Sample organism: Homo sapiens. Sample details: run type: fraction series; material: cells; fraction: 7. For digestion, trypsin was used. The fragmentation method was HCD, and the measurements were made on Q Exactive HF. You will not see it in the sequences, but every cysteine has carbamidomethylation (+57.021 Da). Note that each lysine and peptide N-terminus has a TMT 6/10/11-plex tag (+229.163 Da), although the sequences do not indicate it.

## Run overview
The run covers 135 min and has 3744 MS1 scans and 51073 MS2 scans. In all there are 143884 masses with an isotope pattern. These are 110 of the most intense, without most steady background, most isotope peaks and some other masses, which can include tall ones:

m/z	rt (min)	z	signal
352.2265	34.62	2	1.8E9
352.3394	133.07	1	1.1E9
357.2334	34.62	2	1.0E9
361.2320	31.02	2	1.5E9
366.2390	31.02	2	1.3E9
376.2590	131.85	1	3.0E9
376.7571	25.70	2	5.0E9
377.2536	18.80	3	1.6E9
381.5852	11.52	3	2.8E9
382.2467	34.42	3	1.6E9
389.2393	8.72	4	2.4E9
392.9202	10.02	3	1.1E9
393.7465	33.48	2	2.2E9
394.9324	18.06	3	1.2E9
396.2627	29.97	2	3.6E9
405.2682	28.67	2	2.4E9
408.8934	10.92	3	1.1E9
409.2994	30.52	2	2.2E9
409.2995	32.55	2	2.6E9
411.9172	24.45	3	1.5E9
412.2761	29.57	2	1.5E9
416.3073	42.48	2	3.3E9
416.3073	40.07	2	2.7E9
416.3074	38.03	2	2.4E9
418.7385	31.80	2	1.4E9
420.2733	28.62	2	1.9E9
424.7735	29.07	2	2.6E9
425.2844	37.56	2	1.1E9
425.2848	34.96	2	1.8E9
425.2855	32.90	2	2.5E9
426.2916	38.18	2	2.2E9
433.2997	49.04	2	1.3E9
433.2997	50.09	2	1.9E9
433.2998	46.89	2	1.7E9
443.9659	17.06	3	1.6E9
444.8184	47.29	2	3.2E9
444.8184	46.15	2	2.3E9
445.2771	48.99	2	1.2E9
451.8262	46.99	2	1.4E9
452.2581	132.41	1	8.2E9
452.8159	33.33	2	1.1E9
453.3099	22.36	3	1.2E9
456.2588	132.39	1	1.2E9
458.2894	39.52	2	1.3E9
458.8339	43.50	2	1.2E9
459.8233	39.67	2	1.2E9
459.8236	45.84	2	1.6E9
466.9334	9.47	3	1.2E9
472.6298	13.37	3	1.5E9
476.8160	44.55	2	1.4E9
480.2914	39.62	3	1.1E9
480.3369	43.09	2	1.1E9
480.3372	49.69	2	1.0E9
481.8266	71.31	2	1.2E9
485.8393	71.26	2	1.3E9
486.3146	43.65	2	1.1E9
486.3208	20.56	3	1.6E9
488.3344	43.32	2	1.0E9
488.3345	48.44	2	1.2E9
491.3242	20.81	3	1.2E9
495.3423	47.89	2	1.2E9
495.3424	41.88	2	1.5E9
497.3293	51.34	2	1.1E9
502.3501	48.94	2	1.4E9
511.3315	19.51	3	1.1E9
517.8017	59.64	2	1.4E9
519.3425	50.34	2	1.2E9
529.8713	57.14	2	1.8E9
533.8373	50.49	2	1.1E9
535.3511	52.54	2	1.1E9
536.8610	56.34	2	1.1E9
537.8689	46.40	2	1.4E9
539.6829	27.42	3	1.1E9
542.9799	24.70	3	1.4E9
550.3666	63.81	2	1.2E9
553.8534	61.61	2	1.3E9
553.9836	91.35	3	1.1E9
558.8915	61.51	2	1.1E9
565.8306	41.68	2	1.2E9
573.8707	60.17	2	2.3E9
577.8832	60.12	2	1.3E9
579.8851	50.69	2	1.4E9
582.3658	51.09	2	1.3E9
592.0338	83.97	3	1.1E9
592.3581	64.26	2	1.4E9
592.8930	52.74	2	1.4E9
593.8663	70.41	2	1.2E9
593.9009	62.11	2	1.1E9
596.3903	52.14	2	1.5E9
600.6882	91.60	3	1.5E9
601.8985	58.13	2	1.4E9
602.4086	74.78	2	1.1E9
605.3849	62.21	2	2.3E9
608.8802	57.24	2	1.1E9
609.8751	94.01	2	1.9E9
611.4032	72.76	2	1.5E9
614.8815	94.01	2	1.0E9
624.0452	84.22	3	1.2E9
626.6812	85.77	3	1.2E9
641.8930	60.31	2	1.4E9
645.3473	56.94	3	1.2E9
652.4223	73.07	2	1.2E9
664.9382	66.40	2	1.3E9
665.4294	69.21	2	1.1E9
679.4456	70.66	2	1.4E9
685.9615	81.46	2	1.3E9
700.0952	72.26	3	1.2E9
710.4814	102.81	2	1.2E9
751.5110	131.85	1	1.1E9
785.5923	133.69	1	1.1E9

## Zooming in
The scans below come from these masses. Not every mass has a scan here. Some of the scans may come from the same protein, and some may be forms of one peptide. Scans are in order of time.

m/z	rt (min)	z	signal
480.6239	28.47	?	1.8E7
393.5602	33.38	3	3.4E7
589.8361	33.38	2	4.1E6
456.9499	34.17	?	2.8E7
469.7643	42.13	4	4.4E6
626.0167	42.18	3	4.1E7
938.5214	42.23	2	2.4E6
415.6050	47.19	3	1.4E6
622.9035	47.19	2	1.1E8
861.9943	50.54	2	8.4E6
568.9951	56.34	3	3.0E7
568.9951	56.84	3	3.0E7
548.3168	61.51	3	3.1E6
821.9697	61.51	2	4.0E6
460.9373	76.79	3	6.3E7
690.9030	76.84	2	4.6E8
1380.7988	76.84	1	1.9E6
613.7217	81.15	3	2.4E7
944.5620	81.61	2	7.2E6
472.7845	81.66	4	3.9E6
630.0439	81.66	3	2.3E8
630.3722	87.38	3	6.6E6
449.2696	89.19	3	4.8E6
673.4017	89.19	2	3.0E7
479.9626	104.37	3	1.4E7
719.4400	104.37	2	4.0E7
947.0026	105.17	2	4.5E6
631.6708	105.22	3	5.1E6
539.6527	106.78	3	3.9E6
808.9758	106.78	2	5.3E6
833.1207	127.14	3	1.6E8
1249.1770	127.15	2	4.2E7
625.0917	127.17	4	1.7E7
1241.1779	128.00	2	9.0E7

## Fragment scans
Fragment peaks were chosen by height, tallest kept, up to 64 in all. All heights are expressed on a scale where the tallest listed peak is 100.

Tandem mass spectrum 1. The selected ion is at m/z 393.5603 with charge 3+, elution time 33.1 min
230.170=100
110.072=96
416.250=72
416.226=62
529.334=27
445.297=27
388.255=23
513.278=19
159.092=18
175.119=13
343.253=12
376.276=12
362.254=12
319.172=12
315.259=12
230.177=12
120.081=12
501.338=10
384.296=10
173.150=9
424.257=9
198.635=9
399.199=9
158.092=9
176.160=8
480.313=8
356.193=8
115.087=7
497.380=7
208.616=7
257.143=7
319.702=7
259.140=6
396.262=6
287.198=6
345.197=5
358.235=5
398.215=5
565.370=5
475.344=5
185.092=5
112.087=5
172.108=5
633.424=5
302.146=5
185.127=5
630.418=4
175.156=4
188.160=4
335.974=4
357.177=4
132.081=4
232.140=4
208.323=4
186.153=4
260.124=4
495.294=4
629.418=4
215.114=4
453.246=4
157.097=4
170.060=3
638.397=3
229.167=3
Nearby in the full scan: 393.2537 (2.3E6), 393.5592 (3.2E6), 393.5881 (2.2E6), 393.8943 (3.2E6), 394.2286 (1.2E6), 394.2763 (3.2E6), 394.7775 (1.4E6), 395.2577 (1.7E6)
Candidate: WIHPPSGR (99%)
From: Adenylate kinase 4, mitochondrial (AK4, P27144)
Labelled peaks: 230.170 [intact tag], 110.072 [Imm-H], 416.250 [b(1)], 416.226 [y(4)], 529.334 [b(2)], 388.255 [a(1)], 513.278 [y(5)], 159.092 [Imm-W], 175.119 [y(1)], 319.172 [y(3)], 501.338 [a(2)], 399.199 [y(4)-NH3], 158.092 [y(1)-NH3], 208.616 [y(4) 2+], 257.143 [y(5) 2+], 398.215 [y(4)-H2O], 185.092 [int(PS)], 112.087 [Imm-R-NH3], 302.146 [y(3)-NH3], 232.140 [y(2)], 215.114 [y(2)-NH3], 157.097 [int(PS-CO)], 638.397 [a(3)]

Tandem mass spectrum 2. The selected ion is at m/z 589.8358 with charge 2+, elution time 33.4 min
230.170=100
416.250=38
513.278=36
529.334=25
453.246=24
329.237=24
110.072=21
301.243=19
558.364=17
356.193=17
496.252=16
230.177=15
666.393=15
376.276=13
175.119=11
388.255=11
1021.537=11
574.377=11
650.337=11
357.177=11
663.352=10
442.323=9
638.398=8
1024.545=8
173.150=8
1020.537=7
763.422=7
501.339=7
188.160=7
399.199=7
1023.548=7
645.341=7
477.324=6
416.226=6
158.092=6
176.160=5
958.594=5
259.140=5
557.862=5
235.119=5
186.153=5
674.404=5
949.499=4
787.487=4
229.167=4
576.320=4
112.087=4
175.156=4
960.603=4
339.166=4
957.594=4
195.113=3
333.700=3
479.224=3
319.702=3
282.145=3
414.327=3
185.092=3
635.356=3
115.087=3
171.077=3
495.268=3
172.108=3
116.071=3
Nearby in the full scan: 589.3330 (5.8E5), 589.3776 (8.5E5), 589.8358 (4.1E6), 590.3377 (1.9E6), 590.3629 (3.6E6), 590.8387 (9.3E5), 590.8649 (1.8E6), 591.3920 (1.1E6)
The same neutral mass as scan 1, in a different charge state and at about the same time. Recurring here: scan 1's b(1), b(2), y(1), y(4) and y(5).
Candidate: WIHPPSGR (99%)
From: Adenylate kinase 4, mitochondrial (AK4, P27144)
Labelled peaks: 230.170 [intact tag], 416.250 [b(1)], 513.278 [y(5)], 529.334 [b(2)], 110.072 [Imm-H], 496.252 [y(5)-NH3], 666.393 [b(3)], 175.119 [y(1)], 388.255 [a(1)], 650.337 [y(6)], 638.398 [a(3)], 763.422 [y(7)], 501.339 [a(2)], 399.199 [y(4)-NH3], 416.226 [y(4)], 158.092 [y(1)-NH3], 112.087 [Imm-R-NH3], 339.166 [int(PPSG)], 282.145 [int(PPS)], 495.268 [y(5)-H2O]

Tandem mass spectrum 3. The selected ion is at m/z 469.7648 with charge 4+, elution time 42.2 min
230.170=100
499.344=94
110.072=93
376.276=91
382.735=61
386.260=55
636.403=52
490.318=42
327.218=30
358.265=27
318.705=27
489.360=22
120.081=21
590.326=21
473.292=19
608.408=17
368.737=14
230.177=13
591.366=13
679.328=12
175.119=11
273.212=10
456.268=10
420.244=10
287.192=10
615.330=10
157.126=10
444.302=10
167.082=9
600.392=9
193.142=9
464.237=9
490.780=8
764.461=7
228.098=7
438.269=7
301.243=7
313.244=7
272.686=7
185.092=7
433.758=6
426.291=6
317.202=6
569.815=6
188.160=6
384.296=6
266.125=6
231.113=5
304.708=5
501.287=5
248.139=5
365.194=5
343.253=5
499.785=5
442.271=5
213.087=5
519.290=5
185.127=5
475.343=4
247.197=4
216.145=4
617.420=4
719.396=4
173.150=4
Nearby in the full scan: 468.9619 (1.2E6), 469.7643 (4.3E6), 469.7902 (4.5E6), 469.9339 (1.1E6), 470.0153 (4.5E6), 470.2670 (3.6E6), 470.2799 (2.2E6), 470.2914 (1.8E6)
Candidate: GVLHQFSGTETNK (99%)
From: Adenylate kinase 4, mitochondrial (AK4, P27144)
Labelled peaks: 230.170 [intact tag], 499.344 [b(3)], 110.072 [Imm-H], 376.276 [y(1)], 382.735 [b(5) 2+], 386.260 [b(2)], 636.403 [b(4)], 490.318 [y(2)], 358.265 [a(2)], 318.705 [b(4) 2+], 120.081 [Imm-F], 473.292 [y(2)-NH3], 608.408 [a(4)], 591.366 [y(3)], 456.268 [b(6) 2+], 287.192 [b(1)], 490.780 [b(7)-H2O 2+], 764.461 [b(5)], 569.815 [b(9)-H2O 2+], 266.125 [int(HQ)], 499.785 [b(7) 2+], 519.290 [b(8)-H2O 2+]

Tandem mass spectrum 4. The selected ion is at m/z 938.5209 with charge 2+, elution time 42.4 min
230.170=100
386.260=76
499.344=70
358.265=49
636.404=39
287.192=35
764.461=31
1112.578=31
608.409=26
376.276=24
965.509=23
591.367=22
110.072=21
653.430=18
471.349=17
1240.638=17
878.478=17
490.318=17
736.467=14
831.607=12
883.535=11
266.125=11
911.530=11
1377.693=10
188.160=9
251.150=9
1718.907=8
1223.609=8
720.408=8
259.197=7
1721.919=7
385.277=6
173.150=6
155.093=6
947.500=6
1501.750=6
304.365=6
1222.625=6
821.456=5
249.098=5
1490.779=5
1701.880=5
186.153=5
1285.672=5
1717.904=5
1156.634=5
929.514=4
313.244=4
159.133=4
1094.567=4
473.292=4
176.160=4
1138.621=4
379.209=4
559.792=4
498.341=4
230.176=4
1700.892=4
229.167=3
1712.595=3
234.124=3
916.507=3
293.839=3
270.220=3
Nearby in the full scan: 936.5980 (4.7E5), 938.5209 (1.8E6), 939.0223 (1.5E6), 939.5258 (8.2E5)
The same neutral mass as scan 3, in a different charge state and at about the same time. Shared peaks include scan 3's b(1), b(2), b(3), b(4), b(5), y(1), y(2) and y(3).
Candidate: GVLHQFSGTETNK (99%)
From: Adenylate kinase 4, mitochondrial (AK4, P27144)
Labelled peaks: 230.170 [intact tag], 386.260 [b(2)], 499.344 [b(3)], 358.265 [a(2)], 636.404 [b(4)], 287.192 [b(1)], 764.461 [b(5)], 1112.578 [y(8)], 608.409 [a(4)], 376.276 [y(1)], 965.509 [y(7)], 591.367 [y(3)], 110.072 [Imm-H], 471.349 [a(3)], 1240.638 [y(9)], 878.478 [y(6)], 490.318 [y(2)], 736.467 [a(5)], 883.535 [a(6)], 266.125 [int(HQ)], 911.530 [b(6)], 1377.693 [y(10)], 251.150 [int(LH)], 1223.609 [y(9)-NH3], 720.408 [y(4)], 259.197 [a(1)], 947.500 [y(7)-H2O], 1222.625 [y(9)-H2O], 821.456 [y(5)], 1490.779 [y(11)], 1285.672 [b(10)], 1156.634 [b(9)], 929.514 [parent-H2O 2+], 1094.567 [y(8)-H2O], 473.292 [y(2)-NH3], 1138.621 [b(9)-H2O], 379.209 [int(LHQ)]

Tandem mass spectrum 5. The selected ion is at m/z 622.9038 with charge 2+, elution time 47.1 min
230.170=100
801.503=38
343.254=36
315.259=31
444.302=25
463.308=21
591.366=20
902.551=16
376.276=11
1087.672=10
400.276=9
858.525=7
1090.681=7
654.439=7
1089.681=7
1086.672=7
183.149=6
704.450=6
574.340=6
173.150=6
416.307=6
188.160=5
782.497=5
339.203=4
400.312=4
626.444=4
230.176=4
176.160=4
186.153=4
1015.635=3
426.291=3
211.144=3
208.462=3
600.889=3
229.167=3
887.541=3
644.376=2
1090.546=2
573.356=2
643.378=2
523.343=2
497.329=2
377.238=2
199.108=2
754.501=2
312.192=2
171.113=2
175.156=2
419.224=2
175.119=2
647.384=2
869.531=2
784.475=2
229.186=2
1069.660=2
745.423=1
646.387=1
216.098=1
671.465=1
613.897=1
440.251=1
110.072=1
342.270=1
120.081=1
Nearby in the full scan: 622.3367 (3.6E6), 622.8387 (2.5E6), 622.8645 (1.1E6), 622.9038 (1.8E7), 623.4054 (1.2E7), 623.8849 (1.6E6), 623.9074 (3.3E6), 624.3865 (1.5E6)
Candidate: ITPIQSK (99%)
From: Adenylate kinase 4, mitochondrial (AK4, P27144)
Labelled peaks: 230.170 [intact tag], 801.503 [y(5)], 343.254 [b(1)], 315.259 [a(1)], 444.302 [b(2)], 463.308 [y(2)], 591.366 [y(3)], 902.551 [y(6)], 376.276 [y(1)], 654.439 [b(4)], 183.149 [int(PI-CO)], 704.450 [y(4)], 574.340 [y(3)-NH3], 416.307 [a(2)], 782.497 [b(5)], 339.203 [int(PIQ)], 626.444 [a(4)], 426.291 [b(2)-H2O], 211.144 [int(PI)], 573.356 [y(3)-H2O], 523.343 [b(3)-H2O], 199.108 [int(TP)], 754.501 [a(5)], 312.192 [int(TPI)], 171.113 [int(TP-CO)], 869.531 [b(6)], 784.475 [y(5)-NH3], 216.098 [int(QS)], 613.897 [parent-H2O 2+], 440.251 [int(TPIQ)]

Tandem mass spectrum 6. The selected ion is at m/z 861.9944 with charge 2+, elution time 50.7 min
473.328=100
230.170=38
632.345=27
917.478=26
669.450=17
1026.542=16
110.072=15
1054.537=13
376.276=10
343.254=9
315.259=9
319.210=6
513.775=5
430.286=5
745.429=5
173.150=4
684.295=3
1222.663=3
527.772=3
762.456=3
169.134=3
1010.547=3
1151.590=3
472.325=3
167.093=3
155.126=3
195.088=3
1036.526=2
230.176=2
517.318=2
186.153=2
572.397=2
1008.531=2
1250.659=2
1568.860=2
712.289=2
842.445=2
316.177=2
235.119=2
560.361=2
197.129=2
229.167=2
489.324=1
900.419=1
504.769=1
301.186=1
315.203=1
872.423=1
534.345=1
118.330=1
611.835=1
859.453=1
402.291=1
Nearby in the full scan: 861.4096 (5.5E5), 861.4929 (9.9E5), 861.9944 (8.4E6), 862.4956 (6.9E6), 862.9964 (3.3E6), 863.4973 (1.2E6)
Candidate: ISSDLDGHPVPK (99%)
From: Transketolase (TKT, P29401)
Labelled peaks: 473.328 [y(2)], 230.170 [intact tag], 632.345 [b(4)], 917.478 [b(7)], 669.450 [y(4)], 1026.542 [a(8)], 110.072 [Imm-H], 1054.537 [b(8)], 376.276 [y(1)], 343.254 [b(1)], 315.259 [a(1)], 430.286 [b(2)], 745.429 [b(5)], 1222.663 [a(10)], 527.772 [b(8) 2+], 169.134 [int(PV-CO)], 1151.590 [b(9)], 167.093 [int(GH-CO)], 195.088 [int(GH)], 1036.526 [b(8)-H2O], 517.318 [b(3)], 572.397 [y(3)], 1250.659 [b(10)], 842.445 [b(6)-H2O], 235.119 [int(HP)], 197.129 [int(PV)], 489.324 [a(3)], 402.291 [a(2)]

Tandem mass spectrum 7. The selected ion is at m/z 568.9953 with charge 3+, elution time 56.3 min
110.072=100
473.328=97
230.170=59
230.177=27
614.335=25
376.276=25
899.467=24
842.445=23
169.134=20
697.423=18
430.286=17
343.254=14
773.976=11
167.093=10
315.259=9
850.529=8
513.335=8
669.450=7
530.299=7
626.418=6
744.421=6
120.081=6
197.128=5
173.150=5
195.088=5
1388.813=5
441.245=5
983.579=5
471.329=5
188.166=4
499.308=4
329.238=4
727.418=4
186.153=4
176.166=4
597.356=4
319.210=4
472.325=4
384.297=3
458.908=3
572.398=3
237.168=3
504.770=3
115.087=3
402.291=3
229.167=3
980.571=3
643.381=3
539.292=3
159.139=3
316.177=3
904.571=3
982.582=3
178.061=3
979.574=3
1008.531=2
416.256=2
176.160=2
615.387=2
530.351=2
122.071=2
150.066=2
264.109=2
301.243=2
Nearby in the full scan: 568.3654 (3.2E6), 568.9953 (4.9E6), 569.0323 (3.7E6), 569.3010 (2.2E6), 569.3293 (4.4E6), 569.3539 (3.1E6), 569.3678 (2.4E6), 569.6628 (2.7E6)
Relative to scan 6, this peptide measures about 18.01 Da lighter. Shared peaks include scan 6's b(1), b(2), y(1), y(2), y(3) and y(4). Moved by the same mass: scan 6's b(3) to 499.308, b(4) to 614.335, b(5) to 727.418, b(7) to 899.467.
Candidate: ISS[Dehydrated]DLDGHPVPK (80%); else ISSD[Dehydrated]LDGHPVPK (10%); else another sequence or form (10%)
From: Transketolase (TKT, P29401)
Labelled peaks (first sequence): 110.072 [Imm-H], 473.328 [y(2)], 230.170 [intact tag], 614.335 [b(4)], 376.276 [y(1)], 899.467 [b(7)], 842.445 [b(6)], 169.134 [int(PV-CO)], 430.286 [b(2)], 343.254 [b(1)], 167.093 [int(GH-CO)], 315.259 [a(1)], 669.450 [y(4)], 197.128 [int(PV)], 195.088 [int(GH)], 499.308 [b(3)], 727.418 [b(5)], 572.398 [y(3)], 237.168 [y(2) 2+], 402.291 [a(2)]

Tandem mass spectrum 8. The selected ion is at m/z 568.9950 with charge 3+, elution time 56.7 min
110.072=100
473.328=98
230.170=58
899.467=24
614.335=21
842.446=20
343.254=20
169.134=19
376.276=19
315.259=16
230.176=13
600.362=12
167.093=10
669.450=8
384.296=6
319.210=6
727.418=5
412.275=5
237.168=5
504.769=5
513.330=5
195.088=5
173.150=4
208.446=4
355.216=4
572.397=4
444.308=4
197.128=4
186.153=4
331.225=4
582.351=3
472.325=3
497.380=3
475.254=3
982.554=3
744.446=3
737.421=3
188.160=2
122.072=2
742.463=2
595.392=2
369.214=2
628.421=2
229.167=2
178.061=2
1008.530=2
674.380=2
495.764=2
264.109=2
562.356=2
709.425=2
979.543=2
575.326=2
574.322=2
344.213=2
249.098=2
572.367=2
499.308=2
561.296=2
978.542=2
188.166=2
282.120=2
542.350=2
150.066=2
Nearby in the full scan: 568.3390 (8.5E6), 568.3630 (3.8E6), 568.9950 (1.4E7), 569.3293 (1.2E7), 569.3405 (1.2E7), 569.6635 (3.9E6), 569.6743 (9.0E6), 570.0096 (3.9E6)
Compared with scan 6, this peptide measures about 18.01 Da lighter. Recurring here: scan 6's b(1), y(1), y(2), y(3) and y(4). Shifted by that mass: scan 6's b(2) to 412.275, b(3) to 499.308, b(4) to 614.335, b(5) to 727.418, b(7) to 899.467.
Candidate: IS[Dehydrated]SDLDGHPVPK (75%); else ISS[Dehydrated]DLDGHPVPK (15%)
From: Transketolase (TKT, P29401)
Labelled peaks (first sequence): 110.072 [Imm-H], 473.328 [y(2)], 230.170 [intact tag], 899.467 [b(7)], 614.335 [b(4)], 842.446 [b(6)], 343.254 [b(1)], 169.134 [int(PV-CO)], 376.276 [y(1)], 315.259 [a(1)], 167.093 [int(GH-CO)], 669.450 [y(4)], 727.418 [b(5)], 412.275 [b(2)], 237.168 [y(2) 2+], 195.088 [int(GH)], 572.397 [y(3)], 197.128 [int(PV)], 499.308 [b(3)]

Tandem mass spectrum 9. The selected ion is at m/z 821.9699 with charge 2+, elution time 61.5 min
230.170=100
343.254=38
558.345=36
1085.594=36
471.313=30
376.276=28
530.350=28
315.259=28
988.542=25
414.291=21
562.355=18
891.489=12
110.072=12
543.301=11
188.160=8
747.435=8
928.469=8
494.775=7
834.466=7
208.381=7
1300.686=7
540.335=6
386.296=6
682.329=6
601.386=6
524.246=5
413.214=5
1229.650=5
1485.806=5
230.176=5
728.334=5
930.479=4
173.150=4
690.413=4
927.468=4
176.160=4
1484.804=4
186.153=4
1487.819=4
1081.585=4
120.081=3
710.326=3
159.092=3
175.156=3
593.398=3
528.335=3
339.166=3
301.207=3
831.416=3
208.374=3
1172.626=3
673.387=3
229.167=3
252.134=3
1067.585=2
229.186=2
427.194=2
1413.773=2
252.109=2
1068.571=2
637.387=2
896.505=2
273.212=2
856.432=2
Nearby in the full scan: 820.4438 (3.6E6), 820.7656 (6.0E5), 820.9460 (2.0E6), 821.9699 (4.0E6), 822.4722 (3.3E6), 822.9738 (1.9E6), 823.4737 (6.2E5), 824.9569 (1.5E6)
Candidate: LAGSPPGSGQWK (99%)
From: Taperin (TPRN, Q4KMQ1)
Labelled peaks: 230.170 [intact tag], 343.254 [b(1)], 558.345 [b(4)], 1085.594 [y(8)], 471.313 [b(3)], 376.276 [y(1)], 530.350 [a(4)], 315.259 [a(1)], 988.542 [y(7)], 414.291 [b(2)], 562.355 [y(2)], 891.489 [y(6)], 543.301 [y(8) 2+], 747.435 [y(4)], 494.775 [y(7) 2+], 834.466 [y(5)], 1300.686 [y(11)], 540.335 [b(4)-H2O], 386.296 [a(2)], 524.246 [int(PPGSGQ)], 1229.650 [y(10)], 690.413 [y(3)], 1081.585 [b(10)], 159.092 [Imm-W], 339.166 [int(GSPP)], 1172.626 [y(9)], 673.387 [y(3)-NH3], 252.134 [int(PPG)], 1067.585 [y(8)-H2O], 427.194 [int(PGSGQ)], 1068.571 [y(8)-NH3], 637.387 [b(5)-H2O], 896.505 [b(8)]

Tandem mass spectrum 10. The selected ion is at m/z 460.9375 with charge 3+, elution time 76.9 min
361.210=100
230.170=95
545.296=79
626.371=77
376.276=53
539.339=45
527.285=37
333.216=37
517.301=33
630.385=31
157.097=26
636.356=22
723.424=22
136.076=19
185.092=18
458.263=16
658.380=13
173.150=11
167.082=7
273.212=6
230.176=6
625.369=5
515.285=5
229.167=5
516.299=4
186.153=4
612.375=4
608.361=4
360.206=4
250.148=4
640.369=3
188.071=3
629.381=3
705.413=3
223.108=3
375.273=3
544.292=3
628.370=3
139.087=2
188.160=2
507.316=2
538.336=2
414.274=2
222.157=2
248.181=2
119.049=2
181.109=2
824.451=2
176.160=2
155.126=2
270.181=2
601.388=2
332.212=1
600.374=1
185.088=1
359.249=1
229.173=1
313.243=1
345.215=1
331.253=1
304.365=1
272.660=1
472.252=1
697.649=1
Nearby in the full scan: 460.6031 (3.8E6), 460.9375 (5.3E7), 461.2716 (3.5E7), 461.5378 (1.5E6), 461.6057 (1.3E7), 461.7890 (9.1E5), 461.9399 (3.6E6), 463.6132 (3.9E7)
Candidate: MPSLPSYK (99%)
From: Transketolase (TKT, P29401)
Labelled peaks: 361.210 [b(1)], 230.170 [intact tag], 545.296 [b(3)], 626.371 [y(3)], 376.276 [y(1)], 539.339 [y(2)], 527.285 [b(3)-H2O], 333.216 [a(1)], 517.301 [a(3)], 630.385 [a(4)], 157.097 [int(PS-CO)], 723.424 [y(4)], 136.076 [Imm-Y], 185.092 [int(PS)], 458.263 [b(2)], 658.380 [b(4)], 167.082 [int(PS-H2O)], 608.361 [y(3)-H2O], 640.369 [b(4)-H2O], 705.413 [y(4)-H2O], 824.451 [b(6)-H2O], 359.249 [y(1)-NH3]

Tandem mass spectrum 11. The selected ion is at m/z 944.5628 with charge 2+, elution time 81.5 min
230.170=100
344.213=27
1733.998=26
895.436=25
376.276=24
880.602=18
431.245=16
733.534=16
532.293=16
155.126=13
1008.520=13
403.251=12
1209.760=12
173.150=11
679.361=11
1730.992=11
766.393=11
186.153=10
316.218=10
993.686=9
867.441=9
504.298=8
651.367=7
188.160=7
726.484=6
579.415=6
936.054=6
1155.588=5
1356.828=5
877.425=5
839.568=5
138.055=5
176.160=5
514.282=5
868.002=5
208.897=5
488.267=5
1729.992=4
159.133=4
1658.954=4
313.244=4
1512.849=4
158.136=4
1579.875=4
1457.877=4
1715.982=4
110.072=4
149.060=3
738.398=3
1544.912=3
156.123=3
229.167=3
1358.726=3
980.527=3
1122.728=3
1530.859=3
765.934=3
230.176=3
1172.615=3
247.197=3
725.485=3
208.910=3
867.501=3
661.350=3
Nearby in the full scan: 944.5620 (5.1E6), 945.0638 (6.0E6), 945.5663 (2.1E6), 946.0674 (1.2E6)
Candidate: NSTFSEIFKK (99%)
From: Transketolase (TKT, P29401)
Labelled peaks: 230.170 [intact tag], 344.213 [b(1)], 895.436 [b(6)], 376.276 [y(1)], 880.602 [y(3)], 431.245 [b(2)], 733.534 [y(2)], 532.293 [b(3)], 1008.520 [b(7)], 403.251 [a(2)], 1209.760 [y(6)], 679.361 [b(4)], 766.393 [b(5)], 316.218 [a(1)], 993.686 [y(4)], 867.441 [a(6)], 504.298 [a(3)], 651.367 [a(4)], 936.054 [parent-NH3 2+], 1155.588 [b(8)], 1356.828 [y(7)], 877.425 [b(6)-H2O], 514.282 [b(3)-H2O], 1512.849 [b(9)], 1457.877 [y(8)], 738.398 [a(5)], 1544.912 [y(9)], 980.527 [a(7)], 1122.728 [y(5)], 661.350 [b(4)-H2O]

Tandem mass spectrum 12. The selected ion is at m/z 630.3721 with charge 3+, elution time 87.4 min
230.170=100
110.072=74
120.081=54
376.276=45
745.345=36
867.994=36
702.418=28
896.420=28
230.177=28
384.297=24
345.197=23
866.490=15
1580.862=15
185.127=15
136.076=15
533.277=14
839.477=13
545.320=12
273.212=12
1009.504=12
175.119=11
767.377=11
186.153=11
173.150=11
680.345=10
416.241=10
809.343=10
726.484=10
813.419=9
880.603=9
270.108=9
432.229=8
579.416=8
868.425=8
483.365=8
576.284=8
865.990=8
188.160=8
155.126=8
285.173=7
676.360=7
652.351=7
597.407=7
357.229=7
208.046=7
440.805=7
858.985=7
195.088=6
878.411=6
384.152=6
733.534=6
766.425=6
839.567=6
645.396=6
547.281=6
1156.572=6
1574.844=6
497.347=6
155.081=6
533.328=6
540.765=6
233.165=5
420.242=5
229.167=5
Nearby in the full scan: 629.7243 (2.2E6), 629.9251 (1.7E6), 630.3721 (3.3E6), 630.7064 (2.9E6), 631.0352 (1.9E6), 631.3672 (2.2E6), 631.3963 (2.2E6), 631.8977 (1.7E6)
Relative to scan 11, this peptide measures about 0.98 Da heavier. The peaks in common include that scan's y(1), y(2) and y(3). Moved by the same mass: that scan's b(1) to 345.197, b(2) to 432.229, b(3) to 533.277, b(4) to 680.345, b(5) to 767.377.
Candidate: N[Deamidated]STFSEIFKK (99%)
From: Transketolase (TKT, P29401)
Labelled peaks: 230.170 [intact tag], 120.081 [Imm-F], 376.276 [y(1)], 896.420 [b(6)], 345.197 [b(1)], 533.277 [b(3)], 1009.504 [b(7)], 767.377 [b(5)], 680.345 [b(4)], 880.603 [y(3)], 432.229 [b(2)], 868.425 [a(6)], 652.351 [a(4)], 440.805 [y(3) 2+], 878.411 [b(6)-H2O], 733.534 [y(2)], 1156.572 [b(8)], 497.347 [y(4) 2+]

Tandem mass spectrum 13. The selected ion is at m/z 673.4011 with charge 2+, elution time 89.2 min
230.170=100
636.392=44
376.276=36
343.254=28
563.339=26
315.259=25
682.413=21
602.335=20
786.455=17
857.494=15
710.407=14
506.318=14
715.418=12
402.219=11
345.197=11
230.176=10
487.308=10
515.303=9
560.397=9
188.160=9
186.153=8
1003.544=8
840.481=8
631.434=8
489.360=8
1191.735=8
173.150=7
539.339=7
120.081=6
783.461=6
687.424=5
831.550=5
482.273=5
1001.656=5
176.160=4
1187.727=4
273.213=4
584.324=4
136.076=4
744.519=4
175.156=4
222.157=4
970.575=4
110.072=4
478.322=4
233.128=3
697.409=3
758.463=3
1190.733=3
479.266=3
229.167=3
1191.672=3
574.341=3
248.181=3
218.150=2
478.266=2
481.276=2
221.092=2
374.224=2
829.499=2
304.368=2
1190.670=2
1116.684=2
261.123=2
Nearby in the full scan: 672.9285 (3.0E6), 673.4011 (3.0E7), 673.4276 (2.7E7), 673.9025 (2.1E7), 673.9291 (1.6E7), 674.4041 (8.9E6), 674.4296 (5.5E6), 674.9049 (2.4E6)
Candidate: LYGFPYK (99%)
From: Cytoplasmic dynein 1 light intermediate chain 1 (DYNC1LI1, Q9Y6G9)
Labelled peaks: 230.170 [intact tag], 636.392 [y(3)], 376.276 [y(1)], 343.254 [b(1)], 563.339 [b(3)], 315.259 [a(1)], 682.413 [a(4)], 710.407 [b(4)], 506.318 [b(2)], 1003.544 [y(6)], 840.481 [y(5)], 539.339 [y(2)], 120.081 [Imm-F], 783.461 [y(4)], 136.076 [Imm-Y], 478.322 [a(2)]

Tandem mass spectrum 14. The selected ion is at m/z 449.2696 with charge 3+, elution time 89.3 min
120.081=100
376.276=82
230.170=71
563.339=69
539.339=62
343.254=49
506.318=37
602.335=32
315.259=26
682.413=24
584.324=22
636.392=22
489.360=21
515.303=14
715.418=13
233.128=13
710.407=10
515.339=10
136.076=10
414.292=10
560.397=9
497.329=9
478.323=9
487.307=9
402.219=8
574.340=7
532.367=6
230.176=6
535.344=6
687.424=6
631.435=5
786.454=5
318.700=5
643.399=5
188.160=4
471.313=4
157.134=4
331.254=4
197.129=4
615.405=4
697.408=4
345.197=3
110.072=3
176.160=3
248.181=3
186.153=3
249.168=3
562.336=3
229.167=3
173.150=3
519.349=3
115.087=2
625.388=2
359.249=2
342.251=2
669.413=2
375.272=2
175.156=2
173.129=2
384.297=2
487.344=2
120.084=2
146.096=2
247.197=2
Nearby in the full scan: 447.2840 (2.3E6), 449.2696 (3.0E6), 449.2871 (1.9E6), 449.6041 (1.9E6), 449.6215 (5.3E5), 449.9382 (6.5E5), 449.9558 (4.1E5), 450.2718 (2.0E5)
Same neutral mass as scan 13, at another charge and at about the same time. Shared peaks include that scan's b(1), b(2), b(3), b(4), y(1), y(2) and y(3).
Candidate: LYGFPYK (99%)
From: Cytoplasmic dynein 1 light intermediate chain 1 (DYNC1LI1, Q9Y6G9)
Labelled peaks: 120.081 [Imm-F], 376.276 [y(1)], 230.170 [intact tag], 563.339 [b(3)], 539.339 [y(2)], 343.254 [b(1)], 506.318 [b(2)], 315.259 [a(1)], 682.413 [a(4)], 636.392 [y(3)], 710.407 [b(4)], 136.076 [Imm-Y], 478.323 [a(2)], 535.344 [a(3)], 318.700 [y(3) 2+], 359.249 [y(1)-NH3]

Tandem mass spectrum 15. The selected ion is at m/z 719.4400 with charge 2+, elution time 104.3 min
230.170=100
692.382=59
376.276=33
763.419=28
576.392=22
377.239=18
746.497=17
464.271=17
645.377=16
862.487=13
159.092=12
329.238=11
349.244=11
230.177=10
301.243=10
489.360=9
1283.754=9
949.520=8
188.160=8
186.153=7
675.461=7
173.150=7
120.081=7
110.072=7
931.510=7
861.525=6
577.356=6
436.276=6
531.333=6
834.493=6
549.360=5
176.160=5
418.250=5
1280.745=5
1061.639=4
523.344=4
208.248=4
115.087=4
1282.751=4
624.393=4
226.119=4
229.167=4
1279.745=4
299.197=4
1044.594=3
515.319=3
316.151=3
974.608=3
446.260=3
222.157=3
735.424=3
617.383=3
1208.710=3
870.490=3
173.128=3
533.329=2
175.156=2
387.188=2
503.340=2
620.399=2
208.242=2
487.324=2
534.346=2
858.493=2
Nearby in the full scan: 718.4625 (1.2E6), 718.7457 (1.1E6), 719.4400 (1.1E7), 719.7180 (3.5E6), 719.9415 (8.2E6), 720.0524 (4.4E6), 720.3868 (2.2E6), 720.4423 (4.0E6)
Candidate: FSLDAVSLK (99%)
From: Cytoplasmic dynein 1 light intermediate chain 1 (DYNC1LI1, Q9Y6G9)
Labelled peaks: 230.170 [intact tag], 692.382 [b(4)], 376.276 [y(1)], 763.419 [b(5)], 576.392 [y(3)], 377.239 [b(1)], 746.497 [y(5)], 464.271 [b(2)], 862.487 [b(6)], 349.244 [a(1)], 489.360 [y(2)], 949.520 [b(7)], 675.461 [y(4)], 120.081 [Imm-F], 931.510 [b(7)-H2O], 861.525 [y(6)], 577.356 [b(3)], 436.276 [a(2)], 834.493 [a(6)], 549.360 [a(3)], 1061.639 [y(8)], 1044.594 [b(8)-H2O], 316.151 [int(SLD)], 974.608 [y(7)], 446.260 [b(2)-H2O], 735.424 [a(5)], 387.188 [int(SLDA)]
Likely also present: STLNPQWNESFTFK, charge 3, m/z 719.72; its peaks: 418.250 [b(2)], 523.344 [y(2)], 531.333 [b(3)], 624.393 [y(3)], 645.377 [b(4)], 858.493 [y(5)], 870.490 [b(6)]

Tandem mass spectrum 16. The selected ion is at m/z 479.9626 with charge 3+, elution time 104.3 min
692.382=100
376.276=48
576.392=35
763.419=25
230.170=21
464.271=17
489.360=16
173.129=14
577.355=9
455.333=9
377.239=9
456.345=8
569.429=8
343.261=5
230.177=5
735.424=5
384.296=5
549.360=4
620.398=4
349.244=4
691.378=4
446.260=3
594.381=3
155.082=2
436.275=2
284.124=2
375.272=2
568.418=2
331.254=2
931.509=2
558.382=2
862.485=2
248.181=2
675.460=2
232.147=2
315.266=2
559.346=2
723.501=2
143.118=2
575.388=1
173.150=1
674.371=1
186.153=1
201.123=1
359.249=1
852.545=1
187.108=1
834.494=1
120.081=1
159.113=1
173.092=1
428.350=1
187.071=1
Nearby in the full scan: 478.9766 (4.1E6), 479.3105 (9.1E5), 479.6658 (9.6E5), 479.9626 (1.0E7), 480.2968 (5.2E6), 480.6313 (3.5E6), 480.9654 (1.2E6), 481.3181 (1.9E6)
The same neutral mass as scan 15, at another charge and at about the same time. Recurring here: scan 15's b(3), b(4), b(5), b(6), y(1), y(2), y(3) and y(4).
Candidate: FSLDAVSLK (99%)
From: Cytoplasmic dynein 1 light intermediate chain 1 (DYNC1LI1, Q9Y6G9)
Labelled peaks: 692.382 [b(4)], 376.276 [y(1)], 576.392 [y(3)], 763.419 [b(5)], 230.170 [intact tag], 464.271 [b(2)], 489.360 [y(2)], 173.129 [int(SL-CO)], 577.355 [b(3)], 377.239 [b(1)], 735.424 [a(5)], 549.360 [a(3)], 349.244 [a(1)], 446.260 [b(2)-H2O], 436.275 [a(2)], 931.509 [b(7)-H2O], 558.382 [y(3)-H2O], 862.485 [b(6)], 675.460 [y(4)], 559.346 [b(3)-H2O], 674.371 [b(4)-H2O], 201.123 [int(SL)], 359.249 [y(1)-NH3], 187.108 [int(VS)], 834.494 [a(6)], 120.081 [Imm-F], 159.113 [int(VS-CO)], 187.071 [int(DA)]

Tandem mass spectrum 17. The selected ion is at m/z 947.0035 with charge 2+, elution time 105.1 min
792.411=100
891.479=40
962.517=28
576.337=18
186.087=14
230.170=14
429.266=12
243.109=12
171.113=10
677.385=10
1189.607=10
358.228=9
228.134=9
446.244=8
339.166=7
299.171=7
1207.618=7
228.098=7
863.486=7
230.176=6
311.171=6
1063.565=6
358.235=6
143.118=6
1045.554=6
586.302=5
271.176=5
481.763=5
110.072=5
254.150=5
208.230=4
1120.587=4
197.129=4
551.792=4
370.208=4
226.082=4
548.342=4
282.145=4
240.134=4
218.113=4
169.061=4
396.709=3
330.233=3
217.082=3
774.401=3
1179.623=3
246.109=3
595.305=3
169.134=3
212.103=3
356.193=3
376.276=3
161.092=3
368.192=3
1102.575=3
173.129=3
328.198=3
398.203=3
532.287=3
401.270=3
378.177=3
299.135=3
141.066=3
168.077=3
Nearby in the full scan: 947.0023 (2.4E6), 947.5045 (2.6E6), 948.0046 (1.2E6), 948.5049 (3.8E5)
Candidate: QAFTDVATGSLGQGLGAA (99%)
From: Transketolase (TKT, P29401)
Labelled peaks: 792.411 [b(5)], 891.479 [b(6)], 962.517 [b(7)], 576.337 [b(3)], 186.087 [int(GQ)], 230.170 [intact tag], 429.266 [b(2)], 243.109 [int(GQG)], 171.113 [int(VA)], 677.385 [b(4)], 1189.607 [b(10)-H2O], 358.228 [b(1)], 228.134 [int(GLG)], 299.171 [int(LGQ)], 1207.618 [b(10)], 228.098 [int(TGS-H2O)], 863.486 [a(6)], 1063.565 [b(8)], 143.118 [int(VA-CO)], 1045.554 [b(8)-H2O], 1120.587 [b(9)], 548.342 [a(3)], 218.113 [y(3)], 330.233 [a(1)], 217.082 [int(TD)], 774.401 [b(5)-H2O], 1179.623 [a(10)], 246.109 [int(TGS)], 356.193 [int(LGQG)], 161.092 [y(2)], 1102.575 [b(9)-H2O], 401.270 [a(2)]

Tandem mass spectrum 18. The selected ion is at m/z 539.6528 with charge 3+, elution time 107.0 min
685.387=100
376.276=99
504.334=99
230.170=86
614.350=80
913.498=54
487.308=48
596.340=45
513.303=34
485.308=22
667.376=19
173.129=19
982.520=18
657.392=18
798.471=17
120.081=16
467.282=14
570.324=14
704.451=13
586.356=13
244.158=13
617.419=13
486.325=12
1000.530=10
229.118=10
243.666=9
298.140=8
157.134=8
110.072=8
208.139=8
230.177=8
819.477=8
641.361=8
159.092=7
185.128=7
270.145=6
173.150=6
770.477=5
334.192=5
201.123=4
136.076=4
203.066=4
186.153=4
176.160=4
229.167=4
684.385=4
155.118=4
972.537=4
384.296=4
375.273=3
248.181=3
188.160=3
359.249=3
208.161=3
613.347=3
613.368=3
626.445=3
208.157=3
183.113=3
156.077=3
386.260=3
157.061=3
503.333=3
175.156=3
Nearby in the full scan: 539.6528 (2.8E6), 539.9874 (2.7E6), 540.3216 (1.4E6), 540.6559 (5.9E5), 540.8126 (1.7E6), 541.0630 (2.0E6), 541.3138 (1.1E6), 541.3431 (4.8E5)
Candidate: PWTALDSLQK (99%)
From: Cytoplasmic dynein 1 light intermediate chain 1 (DYNC1LI1, Q9Y6G9)
Labelled peaks: 685.387 [b(4)], 376.276 [y(1)], 504.334 [y(2)], 230.170 [intact tag], 614.350 [b(3)], 913.498 [b(6)], 487.308 [y(2)-NH3], 596.340 [b(3)-H2O], 513.303 [b(2)], 485.308 [a(2)], 667.376 [b(4)-H2O], 173.129 [int(SL-CO)], 982.520 [b(7)-H2O], 657.392 [a(4)], 798.471 [b(5)], 704.451 [y(4)], 586.356 [a(3)], 244.158 [y(2)-NH3 2+], 617.419 [y(3)], 486.325 [y(2)-H2O], 1000.530 [b(7)], 229.118 [int(LD)], 157.134 [int(AL-CO)], 819.477 [y(5)], 159.092 [Imm-W], 185.128 [int(AL)], 770.477 [a(5)], 201.123 [int(SL)], 203.066 [int(DS)], 972.537 [a(7)], 359.249 [y(1)-NH3], 183.113 [int(SL-H2O)]

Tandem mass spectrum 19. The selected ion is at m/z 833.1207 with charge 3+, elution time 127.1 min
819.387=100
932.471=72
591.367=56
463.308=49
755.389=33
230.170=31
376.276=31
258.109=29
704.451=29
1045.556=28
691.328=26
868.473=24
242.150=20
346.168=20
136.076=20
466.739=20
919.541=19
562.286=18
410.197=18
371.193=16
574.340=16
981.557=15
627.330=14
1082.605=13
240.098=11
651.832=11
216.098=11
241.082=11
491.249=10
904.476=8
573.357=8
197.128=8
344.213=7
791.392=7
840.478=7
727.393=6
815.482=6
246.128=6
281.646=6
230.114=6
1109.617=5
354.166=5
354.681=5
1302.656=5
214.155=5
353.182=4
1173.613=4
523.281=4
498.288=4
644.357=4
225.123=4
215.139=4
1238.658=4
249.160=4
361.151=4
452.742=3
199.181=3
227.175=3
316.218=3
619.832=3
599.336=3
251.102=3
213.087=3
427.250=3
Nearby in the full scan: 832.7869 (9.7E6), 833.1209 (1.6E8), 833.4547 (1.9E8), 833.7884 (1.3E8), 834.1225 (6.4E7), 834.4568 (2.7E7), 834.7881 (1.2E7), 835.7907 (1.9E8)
Candidate: NM[Oxidation]AEQIIQEIYSQIQSK (99%)
From: Transketolase (TKT, P29401)
Labelled peaks: 819.387 [b(5)], 932.471 [b(6)], 591.367 [y(3)], 463.308 [y(2)], 755.389 [b(5)-CH4SO], 230.170 [intact tag], 376.276 [y(1)], 258.109 [int(EQ)], 704.451 [y(4)], 1045.556 [b(7)], 691.328 [b(4)], 868.473 [b(6)-CH4SO], 242.150 [int(QI)], 136.076 [Imm-Y], 919.541 [y(6)], 562.286 [b(3)], 371.193 [int(EQI)], 574.340 [y(3)-NH3], 981.557 [b(7)-CH4SO], 627.330 [b(4)-CH4SO], 1082.605 [y(7)], 240.098 [int(EQ-H2O)], 216.098 [int(SQ)], 491.249 [b(2)], 904.476 [a(6)], 573.357 [y(3)-H2O], 344.213 [b(1)], 791.392 [a(5)], 815.482 [y(5)-NH3], 230.114 [int(EQ-CO)], 1109.617 [b(8)-CH4SO], 1302.656 [b(9)], 214.155 [int(QI-CO)], 353.182 [int(EQI-H2O)], 1173.613 [b(8)], 498.288 [b(3)-CH4SO], 1238.658 [b(9)-CH4SO], 199.181 [int(II-CO)], 227.175 [int(II)], 316.218 [a(1)], 251.102 [int(YS)], 427.250 [b(2)-CH4SO]

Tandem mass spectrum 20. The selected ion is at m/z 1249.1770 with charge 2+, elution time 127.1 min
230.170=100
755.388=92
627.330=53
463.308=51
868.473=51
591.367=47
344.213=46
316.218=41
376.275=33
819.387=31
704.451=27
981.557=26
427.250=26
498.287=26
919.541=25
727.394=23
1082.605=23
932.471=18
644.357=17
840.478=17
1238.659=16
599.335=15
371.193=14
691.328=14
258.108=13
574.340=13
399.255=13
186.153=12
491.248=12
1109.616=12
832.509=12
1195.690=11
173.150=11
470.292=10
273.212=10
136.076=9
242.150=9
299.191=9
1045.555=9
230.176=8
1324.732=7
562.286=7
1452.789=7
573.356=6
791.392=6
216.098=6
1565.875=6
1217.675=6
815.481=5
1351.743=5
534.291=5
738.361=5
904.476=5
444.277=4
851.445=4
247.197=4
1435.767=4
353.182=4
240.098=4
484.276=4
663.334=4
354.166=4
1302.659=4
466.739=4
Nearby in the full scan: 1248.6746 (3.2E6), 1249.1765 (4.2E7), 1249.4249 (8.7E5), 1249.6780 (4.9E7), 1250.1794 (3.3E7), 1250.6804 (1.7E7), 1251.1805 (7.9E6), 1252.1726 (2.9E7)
Same neutral mass as scan 19, in a different charge state and at about the same time. The peaks in common include that scan's b(7), b(9), y(1), y(2), y(3), y(4), y(6) and y(7).
Candidate: NM[Oxidation]AEQIIQEIYSQIQSK (99%)
From: Transketolase (TKT, P29401)
Labelled peaks: 230.170 [intact tag], 755.388 [b(5)-CH4SO], 627.330 [b(4)-CH4SO], 463.308 [y(2)], 868.473 [b(6)-CH4SO], 591.367 [y(3)], 344.213 [b(1)], 316.218 [a(1)], 376.275 [y(1)], 819.387 [b(5)], 704.451 [y(4)], 981.557 [b(7)-CH4SO], 427.250 [b(2)-CH4SO], 498.287 [b(3)-CH4SO], 919.541 [y(6)], 1082.605 [y(7)], 932.471 [b(6)], 1238.659 [b(9)-CH4SO], 371.193 [int(EQI)], 691.328 [b(4)], 258.108 [int(EQ)], 574.340 [y(3)-NH3], 491.248 [b(2)], 1109.616 [b(8)-CH4SO], 832.509 [y(5)], 1195.690 [y(8)], 136.076 [Imm-Y], 242.150 [int(QI)], 1045.555 [b(7)], 1324.732 [y(9)], 562.286 [b(3)], 1452.789 [y(10)], 573.356 [y(3)-H2O], 791.392 [a(5)], 216.098 [int(SQ)], 1565.875 [y(11)], 815.481 [y(5)-NH3], 1351.743 [b(10)-CH4SO], 534.291 [a(3)], 904.476 [a(6)], 1435.767 [y(10)-NH3], 353.182 [int(EQI-H2O)], 240.098 [int(EQ-H2O)], 484.276 [int(EQII)], 663.334 [a(4)], 1302.659 [b(9)]

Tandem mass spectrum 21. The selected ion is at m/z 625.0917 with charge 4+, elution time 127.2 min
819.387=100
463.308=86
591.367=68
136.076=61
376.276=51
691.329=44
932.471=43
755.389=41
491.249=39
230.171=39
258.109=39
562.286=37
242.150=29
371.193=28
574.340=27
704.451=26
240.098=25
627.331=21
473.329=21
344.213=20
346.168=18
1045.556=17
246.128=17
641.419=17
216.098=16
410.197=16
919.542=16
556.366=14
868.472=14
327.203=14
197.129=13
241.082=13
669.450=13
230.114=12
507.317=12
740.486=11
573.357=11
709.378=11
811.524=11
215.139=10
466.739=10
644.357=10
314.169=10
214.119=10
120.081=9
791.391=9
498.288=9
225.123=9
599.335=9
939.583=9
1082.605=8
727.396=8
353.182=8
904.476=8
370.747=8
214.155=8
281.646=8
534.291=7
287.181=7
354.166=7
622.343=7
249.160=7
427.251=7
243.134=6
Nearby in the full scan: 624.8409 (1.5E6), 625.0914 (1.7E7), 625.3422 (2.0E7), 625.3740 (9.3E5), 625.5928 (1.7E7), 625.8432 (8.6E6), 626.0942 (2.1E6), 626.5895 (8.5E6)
Same neutral mass as scan 20, in a different charge state and at about the same time. Recurring here: that scan's b(6), b(7), y(1), y(2), y(3), y(4), y(6) and y(7).
Candidate: NM[Oxidation]AEQIIQEIYSQIQSK (99%)
From: Transketolase (TKT, P29401)
Labelled peaks: 819.387 [b(5)], 463.308 [y(2)], 591.367 [y(3)], 136.076 [Imm-Y], 376.276 [y(1)], 691.329 [b(4)], 932.471 [b(6)], 755.389 [b(5)-CH4SO], 491.249 [b(2)], 230.171 [intact tag], 258.109 [int(EQ)], 562.286 [b(3)], 242.150 [int(QI)], 371.193 [int(EQI)], 574.340 [y(3)-NH3], 704.451 [y(4)], 240.098 [int(EQ-H2O)], 627.331 [b(4)-CH4SO], 344.213 [b(1)], 1045.556 [b(7)], 216.098 [int(SQ)], 919.542 [y(6)], 868.472 [b(6)-CH4SO], 230.114 [int(EQ-CO)], 573.357 [y(3)-H2O], 215.139 [int(EI-CO)], 791.391 [a(5)], 498.288 [b(3)-CH4SO], 225.123 [int(EI-H2O)], 1082.605 [y(7)], 353.182 [int(EQI-H2O)], 904.476 [a(6)], 214.155 [int(QI-CO)], 534.291 [a(3)], 287.181 [y(3)-H2O 2+], 427.251 [b(2)-CH4SO], 243.134 [int(EI)]

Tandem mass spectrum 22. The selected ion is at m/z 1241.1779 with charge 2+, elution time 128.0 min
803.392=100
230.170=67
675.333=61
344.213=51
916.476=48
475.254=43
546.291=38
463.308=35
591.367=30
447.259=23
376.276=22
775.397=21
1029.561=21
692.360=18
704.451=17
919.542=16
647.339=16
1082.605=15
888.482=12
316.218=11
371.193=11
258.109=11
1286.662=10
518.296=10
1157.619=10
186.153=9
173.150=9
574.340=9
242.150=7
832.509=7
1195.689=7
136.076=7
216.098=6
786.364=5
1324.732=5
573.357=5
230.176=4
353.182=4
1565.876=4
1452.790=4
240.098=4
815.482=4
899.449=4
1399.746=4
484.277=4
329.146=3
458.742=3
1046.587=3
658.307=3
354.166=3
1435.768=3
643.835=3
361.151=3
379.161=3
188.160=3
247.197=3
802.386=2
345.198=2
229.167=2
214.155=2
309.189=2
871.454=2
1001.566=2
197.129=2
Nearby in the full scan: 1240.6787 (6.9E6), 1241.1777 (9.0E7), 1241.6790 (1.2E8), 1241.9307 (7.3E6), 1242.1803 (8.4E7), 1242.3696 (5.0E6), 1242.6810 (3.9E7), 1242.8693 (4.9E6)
Relative to scan 21, the neutral mass is about 16.00 Da lighter. The peaks in common include scan 21's b(1), y(1), y(2), y(3), y(4), y(6) and y(7). Moved by the same mass: scan 21's b(2) to 475.254, b(3) to 546.291, b(4) to 675.333, b(5) to 803.392, b(6) to 916.476.
Candidate: NMAEQIIQEIYSQIQSK (99%)
From: Transketolase (TKT, P29401)
Labelled peaks: 803.392 [b(5)], 230.170 [intact tag], 675.333 [b(4)], 344.213 [b(1)], 916.476 [b(6)], 475.254 [b(2)], 546.291 [b(3)], 463.308 [y(2)], 591.367 [y(3)], 447.259 [a(2)], 376.276 [y(1)], 775.397 [a(5)], 1029.561 [b(7)], 704.451 [y(4)], 919.542 [y(6)], 647.339 [a(4)], 1082.605 [y(7)], 888.482 [a(6)], 316.218 [a(1)], 371.193 [int(EQI)], 258.109 [int(EQ)], 1286.662 [b(9)], 518.296 [a(3)], 1157.619 [b(8)], 574.340 [y(3)-NH3], 242.150 [int(QI)], 832.509 [y(5)], 1195.689 [y(8)], 136.076 [Imm-Y], 216.098 [int(SQ)], 786.364 [b(5)-NH3], 1324.732 [y(9)], 573.357 [y(3)-H2O], 353.182 [int(EQI-H2O)], 1565.876 [y(11)], 1452.790 [y(10)], 240.098 [int(EQ-H2O)], 815.482 [y(5)-NH3], 899.449 [b(6)-NH3], 1399.746 [b(10)], 484.277 [int(EQII)], 329.146 [int(AEQ)], 658.307 [b(4)-NH3], 1435.768 [y(10)-NH3], 361.151 [int(YSQ-H2O)], 379.161 [int(YSQ)], 214.155 [int(QI-CO)], 1001.566 [a(7)]

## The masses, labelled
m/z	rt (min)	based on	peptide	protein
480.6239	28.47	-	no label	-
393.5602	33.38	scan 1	WIHPPSGR	AK4
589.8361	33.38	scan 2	WIHPPSGR	AK4
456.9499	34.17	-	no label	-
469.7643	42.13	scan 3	GVLHQFSGTETNK	AK4
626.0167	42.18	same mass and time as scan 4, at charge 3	GVLHQFSGTETNK	AK4
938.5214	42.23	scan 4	GVLHQFSGTETNK	AK4
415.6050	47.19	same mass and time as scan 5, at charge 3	ITPIQSK	AK4
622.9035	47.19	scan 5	ITPIQSK	AK4
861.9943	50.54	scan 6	ISSDLDGHPVPK	TKT
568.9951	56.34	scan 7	ISS[Dehydrated]DLDGHPVPK (site uncertain)	TKT
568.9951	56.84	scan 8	IS[Dehydrated]SDLDGHPVPK (site uncertain)	TKT
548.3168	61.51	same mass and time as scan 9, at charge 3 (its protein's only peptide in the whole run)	LAGSPPGSGQWK	TPRN (rests on one peptide)
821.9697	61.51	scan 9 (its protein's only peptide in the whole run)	LAGSPPGSGQWK	TPRN (rests on one peptide)
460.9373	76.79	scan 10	MPSLPSYK	TKT
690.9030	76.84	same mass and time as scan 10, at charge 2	MPSLPSYK	TKT
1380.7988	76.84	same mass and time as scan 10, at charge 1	MPSLPSYK	TKT
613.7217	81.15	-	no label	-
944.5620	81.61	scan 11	NSTFSEIFKK	TKT
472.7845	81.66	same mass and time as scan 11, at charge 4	NSTFSEIFKK	TKT
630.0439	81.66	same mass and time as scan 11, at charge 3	NSTFSEIFKK	TKT
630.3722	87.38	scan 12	N[Deamidated]STFSEIFKK	TKT
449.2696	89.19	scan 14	LYGFPYK	DYNC1LI1
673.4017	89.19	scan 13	LYGFPYK	DYNC1LI1
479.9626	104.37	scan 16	FSLDAVSLK	DYNC1LI1
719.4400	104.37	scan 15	FSLDAVSLK	DYNC1LI1
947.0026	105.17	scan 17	QAFTDVATGSLGQGLGAA	TKT
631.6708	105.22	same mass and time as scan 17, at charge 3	QAFTDVATGSLGQGLGAA	TKT
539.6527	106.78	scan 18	PWTALDSLQK	DYNC1LI1
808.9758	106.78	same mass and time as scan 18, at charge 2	PWTALDSLQK	DYNC1LI1
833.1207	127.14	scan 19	NM[Oxidation]AEQIIQEIYSQIQSK	TKT
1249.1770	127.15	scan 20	NM[Oxidation]AEQIIQEIYSQIQSK	TKT
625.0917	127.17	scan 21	NM[Oxidation]AEQIIQEIYSQIQSK	TKT
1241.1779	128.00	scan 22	NMAEQIIQEIYSQIQSK	TKT

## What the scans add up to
- Scans 1, 2, 3, 4 and 5: 3 peptides of Adenylate kinase 4, mitochondrial (AK4, P27144). These scans cover residues 127-134, 189-201 and 214-220 of its 223 residues.
- Scans 6, 7, 8, 10, 11, 12, 17, 19, 20, 21 and 22: 5 peptides of Transketolase (TKT, P29401). These scans cover residues 103-132, 265-281, 303-310 and 344-353 of its 623 residues.
- Scans 13, 14, 15, 16 and 18: 3 peptides of Cytoplasmic dynein 1 light intermediate chain 1 (DYNC1LI1, Q9Y6G9). These scans cover residues 134-142, 155-164 and 304-310 of its 523 residues.